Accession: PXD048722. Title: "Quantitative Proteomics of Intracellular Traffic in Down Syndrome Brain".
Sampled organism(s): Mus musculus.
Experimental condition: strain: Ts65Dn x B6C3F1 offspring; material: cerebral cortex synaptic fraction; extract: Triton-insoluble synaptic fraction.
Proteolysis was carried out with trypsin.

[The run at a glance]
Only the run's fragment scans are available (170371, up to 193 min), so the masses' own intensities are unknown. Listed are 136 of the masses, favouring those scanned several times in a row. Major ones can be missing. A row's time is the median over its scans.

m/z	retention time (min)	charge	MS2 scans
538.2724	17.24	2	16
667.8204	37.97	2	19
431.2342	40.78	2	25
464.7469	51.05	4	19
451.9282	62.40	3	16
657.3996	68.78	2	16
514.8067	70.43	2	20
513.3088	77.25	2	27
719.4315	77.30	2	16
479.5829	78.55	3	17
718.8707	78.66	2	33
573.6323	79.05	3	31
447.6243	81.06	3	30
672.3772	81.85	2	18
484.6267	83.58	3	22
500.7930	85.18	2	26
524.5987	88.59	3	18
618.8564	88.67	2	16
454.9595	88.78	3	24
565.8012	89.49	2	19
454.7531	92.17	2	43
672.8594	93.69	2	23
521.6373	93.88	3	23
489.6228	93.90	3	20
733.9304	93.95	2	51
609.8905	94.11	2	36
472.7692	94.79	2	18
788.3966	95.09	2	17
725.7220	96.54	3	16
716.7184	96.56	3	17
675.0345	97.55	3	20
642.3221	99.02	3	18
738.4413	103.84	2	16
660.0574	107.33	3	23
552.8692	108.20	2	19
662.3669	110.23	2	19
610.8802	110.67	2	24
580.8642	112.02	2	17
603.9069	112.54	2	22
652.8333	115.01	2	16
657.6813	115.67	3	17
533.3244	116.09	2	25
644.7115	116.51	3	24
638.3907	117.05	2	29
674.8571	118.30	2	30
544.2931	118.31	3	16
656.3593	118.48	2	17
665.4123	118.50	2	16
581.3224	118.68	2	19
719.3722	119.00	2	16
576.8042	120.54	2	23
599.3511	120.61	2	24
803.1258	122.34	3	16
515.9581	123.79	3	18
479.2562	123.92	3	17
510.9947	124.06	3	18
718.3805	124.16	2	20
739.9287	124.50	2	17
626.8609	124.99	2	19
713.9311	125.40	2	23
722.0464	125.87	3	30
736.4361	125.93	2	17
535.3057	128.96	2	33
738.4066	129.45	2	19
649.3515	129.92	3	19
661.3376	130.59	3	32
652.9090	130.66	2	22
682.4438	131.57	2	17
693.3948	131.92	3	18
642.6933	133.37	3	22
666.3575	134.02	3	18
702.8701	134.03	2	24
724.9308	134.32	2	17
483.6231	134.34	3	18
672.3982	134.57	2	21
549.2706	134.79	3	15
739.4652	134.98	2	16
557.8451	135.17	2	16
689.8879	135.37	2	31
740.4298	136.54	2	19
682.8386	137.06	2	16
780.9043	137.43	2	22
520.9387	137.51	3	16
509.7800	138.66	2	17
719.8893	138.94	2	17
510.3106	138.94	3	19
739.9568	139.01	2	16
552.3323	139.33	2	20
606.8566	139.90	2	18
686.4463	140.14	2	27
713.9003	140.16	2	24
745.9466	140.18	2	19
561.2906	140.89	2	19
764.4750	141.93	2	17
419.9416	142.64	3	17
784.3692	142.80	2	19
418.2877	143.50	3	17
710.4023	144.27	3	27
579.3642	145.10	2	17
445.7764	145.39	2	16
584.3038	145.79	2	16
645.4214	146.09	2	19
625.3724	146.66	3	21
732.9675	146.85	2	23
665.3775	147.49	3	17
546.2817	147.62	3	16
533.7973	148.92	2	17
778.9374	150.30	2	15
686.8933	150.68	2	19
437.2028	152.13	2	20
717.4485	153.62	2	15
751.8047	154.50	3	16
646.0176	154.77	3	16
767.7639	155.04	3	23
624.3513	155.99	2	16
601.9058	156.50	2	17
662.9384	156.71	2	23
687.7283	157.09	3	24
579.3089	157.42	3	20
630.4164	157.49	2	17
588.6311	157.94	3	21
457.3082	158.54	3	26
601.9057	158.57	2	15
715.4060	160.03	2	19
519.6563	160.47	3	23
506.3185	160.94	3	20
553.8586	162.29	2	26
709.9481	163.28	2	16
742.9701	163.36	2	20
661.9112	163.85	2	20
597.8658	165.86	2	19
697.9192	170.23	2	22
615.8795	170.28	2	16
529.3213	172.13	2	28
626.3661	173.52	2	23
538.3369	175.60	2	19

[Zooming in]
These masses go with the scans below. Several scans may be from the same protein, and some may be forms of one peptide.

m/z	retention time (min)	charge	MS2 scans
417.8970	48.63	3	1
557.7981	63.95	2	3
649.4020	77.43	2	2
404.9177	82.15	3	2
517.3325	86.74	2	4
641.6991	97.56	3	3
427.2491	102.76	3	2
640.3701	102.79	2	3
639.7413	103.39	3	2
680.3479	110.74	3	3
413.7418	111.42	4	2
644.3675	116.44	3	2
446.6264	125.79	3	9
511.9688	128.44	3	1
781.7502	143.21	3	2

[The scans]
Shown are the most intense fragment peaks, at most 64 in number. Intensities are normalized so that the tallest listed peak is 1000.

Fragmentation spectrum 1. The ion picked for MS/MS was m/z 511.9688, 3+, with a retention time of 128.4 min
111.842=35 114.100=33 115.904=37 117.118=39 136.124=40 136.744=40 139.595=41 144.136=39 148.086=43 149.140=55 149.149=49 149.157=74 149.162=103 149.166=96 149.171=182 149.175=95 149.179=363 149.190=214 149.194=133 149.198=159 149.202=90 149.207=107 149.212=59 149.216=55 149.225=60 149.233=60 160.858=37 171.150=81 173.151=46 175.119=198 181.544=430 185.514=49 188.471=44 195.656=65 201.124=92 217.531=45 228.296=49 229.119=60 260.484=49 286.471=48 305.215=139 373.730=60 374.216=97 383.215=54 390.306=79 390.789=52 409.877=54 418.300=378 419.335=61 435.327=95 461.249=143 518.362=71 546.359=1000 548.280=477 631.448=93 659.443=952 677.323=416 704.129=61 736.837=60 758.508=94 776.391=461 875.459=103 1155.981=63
Explained peaks: y1 +R at 175.119, y3 +AQ at 374.216, y4 +S at 461.249, y5 +S at 548.280, y6 +E at 677.323, y7 +V at 776.391, y8 +V at 875.459, b1 +[+304.2071]-L at 418.300, b2 +Q at 546.359, b3 +L at 659.443, b4 +V at 758.508, a1 at 390.306, a2 at 518.362, a3 at 631.448, internal-VE-CO at 201.124, internal-VE at 229.119, tag ion at 305.215
Peptide candidates:
  [+304.2071]-LQLVVESSAQR (near certain)

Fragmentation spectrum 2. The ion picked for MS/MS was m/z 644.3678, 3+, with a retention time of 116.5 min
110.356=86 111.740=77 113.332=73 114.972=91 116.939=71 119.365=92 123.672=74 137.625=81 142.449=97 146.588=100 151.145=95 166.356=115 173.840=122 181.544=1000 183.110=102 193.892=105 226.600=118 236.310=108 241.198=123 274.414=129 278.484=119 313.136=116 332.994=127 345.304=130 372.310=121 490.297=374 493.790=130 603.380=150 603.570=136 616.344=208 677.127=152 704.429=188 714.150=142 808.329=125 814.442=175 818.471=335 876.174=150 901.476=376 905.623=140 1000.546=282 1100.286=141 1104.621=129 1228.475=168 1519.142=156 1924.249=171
Explained peaks: y6 at 616.344, y8 +PT at 814.442, y9 +S at 901.476, y10 +V at 1000.546, b2 +[+304.2071]-GQ at 490.297, b3 +L at 603.380, b4 +T at 704.429, b5 +N at 818.471
Peptide candidates:
  [+304.2071]-GQLTNIVSPTAATTPR (near certain)

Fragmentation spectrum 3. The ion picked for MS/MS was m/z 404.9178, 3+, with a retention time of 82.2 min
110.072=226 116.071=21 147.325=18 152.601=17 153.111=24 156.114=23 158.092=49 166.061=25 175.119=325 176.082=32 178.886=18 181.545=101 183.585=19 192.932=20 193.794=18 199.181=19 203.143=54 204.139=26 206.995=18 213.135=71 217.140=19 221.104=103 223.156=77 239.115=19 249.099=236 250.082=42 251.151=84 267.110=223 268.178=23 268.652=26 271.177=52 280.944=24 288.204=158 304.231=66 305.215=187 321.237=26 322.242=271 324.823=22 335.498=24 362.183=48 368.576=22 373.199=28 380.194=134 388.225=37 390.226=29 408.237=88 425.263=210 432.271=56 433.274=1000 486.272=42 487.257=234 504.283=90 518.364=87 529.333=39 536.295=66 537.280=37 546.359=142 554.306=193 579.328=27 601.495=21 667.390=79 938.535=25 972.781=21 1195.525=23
Explained peaks: y1 +R at 175.119, y2 +L at 288.204, y3 +H at 425.263, y3++ at 213.135, y4 +E at 554.306, y5 +I at 667.390, b1 +[+304.2071]-Q at 433.274, b2 +L at 546.359, y1-NH3 at 158.092, y2-NH3 at 271.177, y3-NH3 at 408.237, y4-H2O at 536.295, y4-NH3 at 537.280, y4-H2O++ at 268.652, b2-NH3 at 529.333, a2 at 518.364, internal-HL-CO at 223.156, internal-EH-CO at 239.115, internal-EH-H2O at 249.099, internal-HL at 251.151, internal-EH at 267.110, internal-IEH-H2O at 362.183, internal-IEH at 380.194, H immonium at 110.072, tag ion at 305.215
Peptide candidates:
  [+304.2071]-QLIEHLR (near certain)

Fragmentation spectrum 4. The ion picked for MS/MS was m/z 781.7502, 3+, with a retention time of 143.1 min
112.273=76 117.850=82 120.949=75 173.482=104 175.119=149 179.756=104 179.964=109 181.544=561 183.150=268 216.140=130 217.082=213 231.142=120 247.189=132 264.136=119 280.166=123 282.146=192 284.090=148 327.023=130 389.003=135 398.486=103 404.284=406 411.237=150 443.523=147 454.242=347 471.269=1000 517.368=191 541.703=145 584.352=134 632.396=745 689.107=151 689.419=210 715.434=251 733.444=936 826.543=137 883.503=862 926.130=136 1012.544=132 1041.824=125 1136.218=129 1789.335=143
Explained peaks: y1 +R at 175.119, y4 +PAQ at 471.269, y5 +L at 584.352, y8 +PTT at 883.503, y9 +E at 1012.544, b1 +[+304.2071]-V at 404.284, b2 +L at 517.368, b3 +D at 632.396, b4 +T at 733.444, y4-NH3 at 454.242, b4-H2O at 715.434, internal-DT at 217.082
Peptide candidates:
  [+304.2071]-VLDTPLSEGDEPTTLPAQR (near certain)

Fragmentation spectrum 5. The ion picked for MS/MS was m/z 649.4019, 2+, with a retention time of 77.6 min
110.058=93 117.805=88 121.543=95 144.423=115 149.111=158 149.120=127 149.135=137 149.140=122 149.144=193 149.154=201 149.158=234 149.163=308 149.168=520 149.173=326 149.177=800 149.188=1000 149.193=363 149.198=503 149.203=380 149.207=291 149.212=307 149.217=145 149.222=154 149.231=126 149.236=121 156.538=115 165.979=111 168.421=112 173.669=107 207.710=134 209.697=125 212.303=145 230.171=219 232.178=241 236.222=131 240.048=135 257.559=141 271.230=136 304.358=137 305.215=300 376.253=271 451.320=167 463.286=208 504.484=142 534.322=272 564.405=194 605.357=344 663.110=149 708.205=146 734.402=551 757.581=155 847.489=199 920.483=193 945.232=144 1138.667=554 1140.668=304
Explained peaks: y1 +K[+304.2071] at 451.320, y2 +L at 564.405, b1 +[+304.2071]-A at 376.253, b2 +S at 463.286, b3 +A at 534.322, b4 +A at 605.357, b5 +E at 734.402, b6 +L at 847.489, tag ion at 305.215
Peptide candidates:
  [+304.2071]-ASAAELK[+304.2071] (very likely)

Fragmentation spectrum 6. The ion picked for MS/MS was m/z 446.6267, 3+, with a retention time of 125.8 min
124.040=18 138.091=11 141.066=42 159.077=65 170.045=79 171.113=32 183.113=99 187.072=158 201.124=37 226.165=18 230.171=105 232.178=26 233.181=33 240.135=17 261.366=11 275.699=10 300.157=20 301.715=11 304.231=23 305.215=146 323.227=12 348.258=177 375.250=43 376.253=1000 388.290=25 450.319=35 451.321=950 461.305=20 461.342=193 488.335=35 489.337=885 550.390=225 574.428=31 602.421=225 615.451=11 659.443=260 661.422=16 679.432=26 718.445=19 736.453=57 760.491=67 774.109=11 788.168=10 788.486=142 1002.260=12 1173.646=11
Explained peaks: y1 +K[+304.2071] at 451.321, y1++ at 226.165, y2 +V at 550.390, y2++ at 275.699, y3 +E at 679.432, y4 +G at 736.453, b1 +[+304.2071]-A at 376.253, b2 +I at 489.337, b3 +L at 602.421, b4 +G at 659.443, b5 +E at 788.486, y3-H2O at 661.422, y4-H2O at 718.445, a1 at 348.258, a2 at 461.342, a3 at 574.428, a5 at 760.491, internal-GE-CO at 159.077, internal-LG at 171.113, internal-GE at 187.072, internal-LGE at 300.157, tag ion at 305.215
Peptide candidates:
  [+304.2071]-AILGEVK[+304.2071] (near certain)

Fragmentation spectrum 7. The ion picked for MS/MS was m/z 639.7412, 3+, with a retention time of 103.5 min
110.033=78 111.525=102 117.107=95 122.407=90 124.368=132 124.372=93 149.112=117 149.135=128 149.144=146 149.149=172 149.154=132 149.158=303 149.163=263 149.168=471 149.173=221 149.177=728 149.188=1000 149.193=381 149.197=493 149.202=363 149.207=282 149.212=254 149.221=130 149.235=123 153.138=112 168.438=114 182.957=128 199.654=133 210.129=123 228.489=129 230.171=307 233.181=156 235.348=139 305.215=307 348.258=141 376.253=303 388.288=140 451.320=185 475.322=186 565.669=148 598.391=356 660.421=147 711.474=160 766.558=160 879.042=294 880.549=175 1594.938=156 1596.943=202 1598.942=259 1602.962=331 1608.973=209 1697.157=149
Explained peaks: y1 +K[+304.2071] at 451.320, y2 +F at 598.391, y3 +I at 711.474, b1 +[+304.2071]-A at 376.253, b2 +V at 475.322, b7++ at 660.421, a1 at 348.258, tag ion at 305.215
Peptide candidates:
  [+304.2071]-AVNQGK[+304.2071]IFK[+304.2071] (very likely)

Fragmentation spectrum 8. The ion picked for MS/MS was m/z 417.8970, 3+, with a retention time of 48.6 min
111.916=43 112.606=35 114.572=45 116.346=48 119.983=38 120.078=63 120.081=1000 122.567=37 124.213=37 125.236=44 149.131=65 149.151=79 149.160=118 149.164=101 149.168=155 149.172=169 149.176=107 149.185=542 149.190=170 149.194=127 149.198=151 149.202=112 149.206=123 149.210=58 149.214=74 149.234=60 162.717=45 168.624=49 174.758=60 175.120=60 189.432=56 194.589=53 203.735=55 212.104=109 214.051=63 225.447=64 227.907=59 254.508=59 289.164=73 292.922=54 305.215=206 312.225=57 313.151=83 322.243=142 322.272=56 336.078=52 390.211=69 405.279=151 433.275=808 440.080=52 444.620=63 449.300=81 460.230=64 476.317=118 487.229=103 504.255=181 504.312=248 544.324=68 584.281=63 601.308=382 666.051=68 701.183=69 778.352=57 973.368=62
Explained peaks: y1 +R at 175.120, y2 +N at 289.164, y3 +T at 390.211, y4 +N at 504.255, y5 +P at 601.308, b1 +[+304.2071]-Q at 433.275, b2 +A at 504.312, y4-NH3 at 487.229, y5-NH3 at 584.281, a1 at 405.279, a2 at 476.317, internal-PN at 212.104, internal-PNT at 313.151, F immonium at 120.081, tag ion at 305.215
Peptide candidates:
  [+304.2071]-QAFPNTNR (near certain)

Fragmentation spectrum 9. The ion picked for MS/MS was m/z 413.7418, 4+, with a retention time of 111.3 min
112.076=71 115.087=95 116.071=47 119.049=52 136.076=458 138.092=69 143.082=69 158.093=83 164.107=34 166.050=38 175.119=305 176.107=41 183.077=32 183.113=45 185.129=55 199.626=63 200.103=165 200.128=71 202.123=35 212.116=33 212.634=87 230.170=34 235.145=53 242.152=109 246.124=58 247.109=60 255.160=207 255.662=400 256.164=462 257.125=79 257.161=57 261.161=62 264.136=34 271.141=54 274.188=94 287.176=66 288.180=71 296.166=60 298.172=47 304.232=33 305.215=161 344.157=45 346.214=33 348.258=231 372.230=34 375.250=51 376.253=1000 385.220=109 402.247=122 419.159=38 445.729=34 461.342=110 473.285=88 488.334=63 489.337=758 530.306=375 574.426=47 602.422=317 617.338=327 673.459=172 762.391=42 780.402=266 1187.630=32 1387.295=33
Explained peaks: y1 +R at 175.119, y2 +V at 274.188, y3 +Q at 402.247, y4 +A at 473.285, y5 +G at 530.306, y6 +S at 617.338, y7 +Y at 780.402, b1 +[+304.2071]-A at 376.253, b2 +L at 489.337, b3 +I at 602.422, b4 +A at 673.459, y1-NH3 at 158.093, y2-NH3 at 257.161, y3-NH3 at 385.220, y7-H2O at 762.391, y8-H2O++ at 445.729, a1 at 348.258, a2 at 461.342, a3 at 574.426, internal-AA-CO at 115.087, internal-AA at 143.082, internal-IA at 185.129, internal-AQ at 200.103, internal-GAQ at 257.125, internal-AAQ at 271.141, internal-SGAQ at 344.157, Y immonium at 136.076, tag ion at 305.215
Peptide candidates:
  [+304.2071]-ALIAAQYSGAQVR (near certain)

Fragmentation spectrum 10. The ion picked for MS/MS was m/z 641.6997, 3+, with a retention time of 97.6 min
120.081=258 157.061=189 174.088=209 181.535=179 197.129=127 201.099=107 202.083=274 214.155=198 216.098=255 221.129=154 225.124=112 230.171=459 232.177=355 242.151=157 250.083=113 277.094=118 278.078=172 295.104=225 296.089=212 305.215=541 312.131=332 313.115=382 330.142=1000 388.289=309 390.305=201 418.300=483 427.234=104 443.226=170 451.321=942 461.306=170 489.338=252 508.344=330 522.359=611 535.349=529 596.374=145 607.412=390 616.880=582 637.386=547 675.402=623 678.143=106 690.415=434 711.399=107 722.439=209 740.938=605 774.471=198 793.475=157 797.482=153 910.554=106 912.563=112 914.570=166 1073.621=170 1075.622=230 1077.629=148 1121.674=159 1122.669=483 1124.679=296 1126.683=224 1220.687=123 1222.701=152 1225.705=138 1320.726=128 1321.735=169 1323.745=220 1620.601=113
Explained peaks: y1 +K[+304.2071] at 451.321, y2 +A at 522.359, y3 +D at 637.386, y4++ +K[+304.2071] at 535.349, y5++ +Y at 616.880, y6++ +F at 690.415, y7++ +T at 740.938, y8++ +L at 797.482, b2 +NS at 202.083, b3 +Q at 330.142, b4 +L at 443.226, b3-H2O at 312.131, b3-NH3 at 313.115, a2 at 174.088, internal-YK[+304.2071]D at 711.399, F immonium at 120.081, tag ion at 305.215
Peptide candidates:
  NSQLTFYK[+304.2071]DAK[+304.2071] (near certain)

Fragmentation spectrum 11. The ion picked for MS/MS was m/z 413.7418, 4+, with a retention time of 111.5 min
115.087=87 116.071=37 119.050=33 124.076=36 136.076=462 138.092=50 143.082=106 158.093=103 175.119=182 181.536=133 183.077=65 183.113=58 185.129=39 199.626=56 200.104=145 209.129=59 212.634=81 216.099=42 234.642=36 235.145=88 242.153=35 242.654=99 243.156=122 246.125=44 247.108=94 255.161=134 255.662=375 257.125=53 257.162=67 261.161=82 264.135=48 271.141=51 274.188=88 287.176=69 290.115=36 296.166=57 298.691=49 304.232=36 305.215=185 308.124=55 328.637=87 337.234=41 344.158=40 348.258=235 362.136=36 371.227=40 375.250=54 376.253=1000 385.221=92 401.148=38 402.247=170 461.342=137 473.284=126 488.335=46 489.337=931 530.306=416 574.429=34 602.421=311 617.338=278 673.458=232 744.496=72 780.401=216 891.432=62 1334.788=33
Same precursor as scan 9 and at about the same time. Recurring here: that scan's b4, y1, y2, y3, y4, y5, y6 and y7.
Explained peaks: y1 +R at 175.119, y2 +V at 274.188, y3 +Q at 402.247, y4 +A at 473.284, y5 +G at 530.306, y6 +S at 617.338, y7 +Y at 780.401, b1 +[+304.2071]-A at 376.253, b2 +L at 489.337, b3 +I at 602.421, b4 +A at 673.458, b5 +A at 744.496, y1-NH3 at 158.093, y2-NH3 at 257.162, y3-NH3 at 385.221, y8-NH3 at 891.432, a1 at 348.258, a2 at 461.342, a3 at 574.429, internal-AA-CO at 115.087, internal-AA at 143.082, internal-IA at 185.129, internal-AQ at 200.104, internal-SGA at 216.099, internal-GAQ at 257.125, internal-AAQ at 271.141, internal-YSG-H2O at 290.115, internal-YSG at 308.124, internal-SGAQ at 344.158, Y immonium at 136.076, tag ion at 305.215
Peptide candidates:
  [+304.2071]-ALIAAQYSGAQVR (near certain)

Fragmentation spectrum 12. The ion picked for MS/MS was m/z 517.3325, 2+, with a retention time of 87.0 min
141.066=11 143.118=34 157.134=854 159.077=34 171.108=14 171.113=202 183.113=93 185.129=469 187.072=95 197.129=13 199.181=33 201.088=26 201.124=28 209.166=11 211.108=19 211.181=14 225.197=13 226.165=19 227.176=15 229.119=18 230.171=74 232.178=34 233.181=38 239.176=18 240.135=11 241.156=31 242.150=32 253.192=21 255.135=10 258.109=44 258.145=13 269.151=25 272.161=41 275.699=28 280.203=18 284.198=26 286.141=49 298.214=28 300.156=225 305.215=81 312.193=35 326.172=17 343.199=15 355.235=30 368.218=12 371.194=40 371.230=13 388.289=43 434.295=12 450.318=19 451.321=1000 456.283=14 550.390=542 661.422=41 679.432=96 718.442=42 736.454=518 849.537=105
Compared with scan 6, the neutral mass is about 304.21 Da lighter. The peaks in common include scan 6's y1, y2, y3 and y4. Shifted by that mass: scan 6's b2 to 185.129, b3 to 298.214, b4 to 355.235.
Explained peaks: y1 +K[+304.2071] at 451.321, y2 +V at 550.390, y3 +E at 679.432, y4 +G at 736.454, y5 +L at 849.537, b2 +AI at 185.129, b3 +L at 298.214, b4 +G at 355.235, y1-NH3 at 434.295, y3-H2O at 661.422, y4-H2O at 718.442, b3-H2O at 280.203, a2 at 157.134, internal-LG-CO at 143.118, internal-GE-CO at 159.077, internal-LG at 171.113, internal-GE at 187.072, internal-IL-CO at 199.181, internal-EV-CO at 201.124, internal-EV-H2O at 211.108, internal-IL at 227.176, internal-EV at 229.119, internal-ILG at 284.198, internal-GEV at 286.141, internal-LGE at 300.156, tag ion at 305.215
Peptide candidates:
  AILGEVK[+304.2071] (very likely)

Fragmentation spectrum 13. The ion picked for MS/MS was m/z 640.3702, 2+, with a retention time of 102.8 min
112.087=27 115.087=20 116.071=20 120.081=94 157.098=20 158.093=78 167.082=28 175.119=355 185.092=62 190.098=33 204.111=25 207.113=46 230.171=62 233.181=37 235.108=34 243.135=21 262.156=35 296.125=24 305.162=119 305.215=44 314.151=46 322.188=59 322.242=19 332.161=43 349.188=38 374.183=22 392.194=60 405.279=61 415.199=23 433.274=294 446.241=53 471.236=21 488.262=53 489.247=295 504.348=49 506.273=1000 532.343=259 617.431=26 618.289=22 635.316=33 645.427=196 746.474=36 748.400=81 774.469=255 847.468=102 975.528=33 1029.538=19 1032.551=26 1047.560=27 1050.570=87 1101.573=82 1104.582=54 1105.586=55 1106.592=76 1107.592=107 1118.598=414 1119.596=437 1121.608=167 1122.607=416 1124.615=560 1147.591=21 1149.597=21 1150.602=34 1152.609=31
Explained peaks: y1 +R at 175.119, y2 +F at 322.188, y4 +PS at 506.273, y5 +E at 635.316, y6 +L at 748.400, y7 +V at 847.468, b1 +[+304.2071]-Q at 433.274, b2 +V at 532.343, b3 +L at 645.427, b4 +E at 774.469, y1-NH3 at 158.093, y2-NH3 at 305.162, y3-NH3 at 392.194, y4-H2O at 488.262, y4-NH3 at 489.247, y5-NH3 at 618.289, a1 at 405.279, a2 at 504.348, a3 at 617.431, a4 at 746.474, internal-PS-CO at 157.098, internal-PS-H2O at 167.082, internal-PS at 185.092, internal-SF-CO at 207.113, internal-SF at 235.108, internal-LE at 243.135, internal-PSF-H2O at 314.151, internal-PSF at 332.161, R-NH3 immonium at 112.087, F immonium at 120.081, tag ion at 305.215
Peptide candidates:
  [+304.2071]-QVLEPSFR (near certain)

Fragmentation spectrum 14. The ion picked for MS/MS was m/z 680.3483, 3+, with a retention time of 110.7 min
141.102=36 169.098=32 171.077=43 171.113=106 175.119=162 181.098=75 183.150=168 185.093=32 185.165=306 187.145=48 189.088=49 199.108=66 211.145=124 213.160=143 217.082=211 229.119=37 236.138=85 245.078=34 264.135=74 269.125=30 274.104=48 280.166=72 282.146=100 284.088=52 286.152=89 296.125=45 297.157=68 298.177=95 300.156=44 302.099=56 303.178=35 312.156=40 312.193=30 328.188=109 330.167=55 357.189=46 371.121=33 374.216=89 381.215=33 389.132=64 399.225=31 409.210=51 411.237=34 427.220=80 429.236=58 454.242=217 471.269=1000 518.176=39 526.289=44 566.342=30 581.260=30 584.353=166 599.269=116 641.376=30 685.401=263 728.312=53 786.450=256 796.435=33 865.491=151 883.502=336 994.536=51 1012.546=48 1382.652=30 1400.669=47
Compared with scan 4, this peptide measures about 304.21 Da lighter. The peaks in common include scan 4's y1, y4, y5, y8 and y9. Shifted by that mass: that scan's b2 to 213.160, b3 to 328.188, b4 to 429.236.
Explained peaks: y1 +R at 175.119, y2 +Q at 303.178, y3 +A at 374.216, y4 +P at 471.269, y4++ at 236.138, y5 +L at 584.353, y6 +T at 685.401, y7 +T at 786.450, y8 +P at 883.502, y9 +E at 1012.546, y13 at 1400.669, b2 +VL at 213.160, b3 +D at 328.188, b4 +T at 429.236, b5 +P at 526.289, y2-NH3 at 286.152, y3-NH3 at 357.189, y4-NH3 at 454.242, y8-H2O at 865.491, y9-H2O at 994.536, y13-H2O at 1382.652, a2 at 185.165, internal-PA-CO at 141.102, internal-PA at 169.098, internal-TP-CO at 171.113, internal-TP-H2O at 181.098, internal-PL-CO at 183.150, internal-DT-CO at 189.088, internal-TP at 199.108, internal-PL at 211.145, internal-DT at 217.082, internal-LD at 229.119, internal-DE at 245.078, internal-SEG at 274.104, internal-PLS-H2O at 280.166, internal-PTT-H2O at 282.146, internal-EGD-H2O at 284.088, internal-PAQ at 297.157, internal-PLS at 298.177, internal-PTT at 300.156, internal-EGD at 302.099, internal-LDT-H2O at 312.156, internal-TPL at 312.193, internal-LDT at 330.167, internal-SEGD at 389.132, internal-TPLS at 399.225, internal-LDTP at 427.220, internal-PLSEGD at 599.269
Peptide candidates:
  VLDTPLSEGDEPTTLPAQR (near certain)

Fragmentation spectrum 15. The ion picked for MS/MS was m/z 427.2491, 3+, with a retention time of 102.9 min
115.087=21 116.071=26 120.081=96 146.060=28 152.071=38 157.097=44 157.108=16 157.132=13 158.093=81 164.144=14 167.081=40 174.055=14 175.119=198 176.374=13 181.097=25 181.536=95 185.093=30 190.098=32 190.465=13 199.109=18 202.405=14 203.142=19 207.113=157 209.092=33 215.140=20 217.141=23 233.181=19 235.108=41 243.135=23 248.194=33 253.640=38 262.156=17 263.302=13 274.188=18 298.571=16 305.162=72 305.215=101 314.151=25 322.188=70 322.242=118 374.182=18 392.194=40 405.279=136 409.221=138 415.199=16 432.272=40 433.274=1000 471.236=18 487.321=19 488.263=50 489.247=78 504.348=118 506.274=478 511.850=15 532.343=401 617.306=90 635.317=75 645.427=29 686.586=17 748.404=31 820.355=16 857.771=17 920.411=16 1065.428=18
The same neutral mass as scan 13, at another charge and at about the same time. Recurring here: that scan's b1, b2, b3, y1, y2, y4, y5 and y6.
Explained peaks: y1 +R at 175.119, y2 +F at 322.188, y3 +S at 409.221, y4 +P at 506.274, y4++ at 253.640, y5 +E at 635.317, y6 +L at 748.404, b1 +[+304.2071]-Q at 433.274, b2 +V at 532.343, b3 +L at 645.427, y1-H2O at 157.108, y1-NH3 at 158.093, y2-NH3 at 305.162, y3-NH3 at 392.194, y4-H2O at 488.263, y4-NH3 at 489.247, y5-H2O at 617.306, a1 at 405.279, a2 at 504.348, internal-PS-CO at 157.097, internal-PS-H2O at 167.081, internal-PS at 185.093, internal-SF-CO at 207.113, internal-LE-CO at 215.140, internal-SF at 235.108, internal-LE at 243.135, F immonium at 120.081, tag ion at 305.215
Peptide candidates:
  [+304.2071]-QVLEPSFR (near certain)

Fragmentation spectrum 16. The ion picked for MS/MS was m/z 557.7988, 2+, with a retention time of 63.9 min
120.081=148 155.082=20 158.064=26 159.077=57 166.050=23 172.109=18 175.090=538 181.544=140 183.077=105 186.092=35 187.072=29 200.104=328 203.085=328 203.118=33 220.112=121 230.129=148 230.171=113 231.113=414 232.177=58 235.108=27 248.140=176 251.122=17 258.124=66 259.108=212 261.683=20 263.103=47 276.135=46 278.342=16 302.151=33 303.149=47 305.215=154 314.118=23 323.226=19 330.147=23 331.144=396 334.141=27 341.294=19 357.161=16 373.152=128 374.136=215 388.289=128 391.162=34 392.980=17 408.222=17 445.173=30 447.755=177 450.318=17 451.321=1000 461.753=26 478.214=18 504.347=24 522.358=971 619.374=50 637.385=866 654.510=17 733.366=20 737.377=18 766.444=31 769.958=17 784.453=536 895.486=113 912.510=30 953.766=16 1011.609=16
Explained peaks: y1 +K[+304.2071] at 451.321, y2 +A at 522.358, y3 +D at 637.385, y4 +F at 784.453, y5 +Q at 912.510, b2 +MA at 203.085, b3 +Q at 331.144, b4 +F at 478.214, y2-H2O at 504.347, y3-H2O at 619.374, y4-H2O at 766.444, y5-NH3 at 895.486, y5-H2O++ at 447.755, b3-NH3 at 314.118, a2 at 175.090, a3 at 303.149, internal-DA-CO at 159.077, internal-AQ-CO at 172.109, internal-DA at 187.072, internal-AQ at 200.104, internal-FD-CO at 235.108, internal-QF-CO at 248.140, internal-FD at 263.103, internal-QF at 276.135, internal-FDA at 334.141, internal-QFD at 391.162, F immonium at 120.081, tag ion at 305.215
Peptide candidates:
  MAQFDAK[+304.2071] (near certain)

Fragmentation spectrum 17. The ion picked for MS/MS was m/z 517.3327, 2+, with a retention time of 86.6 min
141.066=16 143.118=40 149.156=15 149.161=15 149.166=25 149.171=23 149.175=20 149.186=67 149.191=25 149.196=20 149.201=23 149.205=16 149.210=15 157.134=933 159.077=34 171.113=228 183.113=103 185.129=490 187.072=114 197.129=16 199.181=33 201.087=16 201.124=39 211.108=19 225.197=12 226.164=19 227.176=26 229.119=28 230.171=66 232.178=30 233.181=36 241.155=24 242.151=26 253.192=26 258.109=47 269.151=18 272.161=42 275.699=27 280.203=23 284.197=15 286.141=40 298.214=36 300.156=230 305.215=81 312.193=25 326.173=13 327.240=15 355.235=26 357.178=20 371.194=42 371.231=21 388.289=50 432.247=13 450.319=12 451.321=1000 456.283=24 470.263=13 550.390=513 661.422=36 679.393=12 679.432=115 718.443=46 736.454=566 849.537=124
Same precursor as scan 12 and at about the same time. Recurring here: scan 12's b2, b3, b4, y1, y2, y3, y4 and y5.
Explained peaks: y1 +K[+304.2071] at 451.321, y2 +V at 550.390, y3 +E at 679.432, y4 +G at 736.454, y5 +L at 849.537, b2 +AI at 185.129, b3 +L at 298.214, b4 +G at 355.235, y3-H2O at 661.422, y4-H2O at 718.443, b3-H2O at 280.203, a2 at 157.134, a4 at 327.240, internal-LG-CO at 143.118, internal-GE-CO at 159.077, internal-LG at 171.113, internal-GE at 187.072, internal-IL-CO at 199.181, internal-EV-CO at 201.124, internal-EV-H2O at 211.108, internal-IL at 227.176, internal-EV at 229.119, internal-ILG at 284.197, internal-GEV at 286.141, internal-LGE at 300.156, tag ion at 305.215
Peptide candidates:
  AILGEVK[+304.2071] (very likely)

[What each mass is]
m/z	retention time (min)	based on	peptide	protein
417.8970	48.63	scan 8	[+304.2071]-QAFPNTNR	Eef1g
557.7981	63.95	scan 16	MAQFDAK[+304.2071]	Eef1g
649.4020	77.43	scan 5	[+304.2071]-ASAAELK[+304.2071]	Nav1
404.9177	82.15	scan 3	[+304.2071]-QLIEHLR	Ccdc22
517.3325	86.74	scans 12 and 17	AILGEVK[+304.2071]	Eef1g
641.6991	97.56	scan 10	NSQLTFYK[+304.2071]DAK[+304.2071]	Sptb
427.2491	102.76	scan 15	[+304.2071]-QVLEPSFR	Eef1g
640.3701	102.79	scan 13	[+304.2071]-QVLEPSFR	Eef1g
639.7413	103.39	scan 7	[+304.2071]-AVNQGK[+304.2071]IFK[+304.2071]	Eef1g
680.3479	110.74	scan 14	VLDTPLSEGDEPTTLPAQR	Sptb
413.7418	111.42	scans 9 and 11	[+304.2071]-ALIAAQYSGAQVR	Eef1g
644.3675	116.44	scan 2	[+304.2071]-GQLTNIVSPTAATTPR	Nav1
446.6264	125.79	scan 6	[+304.2071]-AILGEVK[+304.2071]	Eef1g
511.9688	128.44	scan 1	[+304.2071]-LQLVVESSAQR	Ccdc22
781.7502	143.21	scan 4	[+304.2071]-VLDTPLSEGDEPTTLPAQR	Sptb

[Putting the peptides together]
- Scans 1 and 3: 2 peptides of Coiled-coil domain-containing protein 22 (Ccdc22, Q9JIG7). These scans cover residues 251-257 and 403-413 of its 627 residues.
- Scans 2 and 5: 2 peptides of Neuron navigator 1 (Nav1, Q8CH77). These scans cover residues 62-68 and 991-1006 of its 1875 residues.
- Scans 4, 10 and 14: 2 peptides of Spectrin beta chain (Sptb, Q3UGX2). These scans cover residues 2156-2174 and 2213-2223 of its 2329 residues.
- Scans 6, 7, 8, 9, 11, 12, 13, 15, 16 and 17: 6 peptides of Elongation factor 1-gamma (Eef1g, Q9D8N0). These scans cover residues 18-30, 174-189, 202-208, 213-219 and 429-437 of its 437 residues.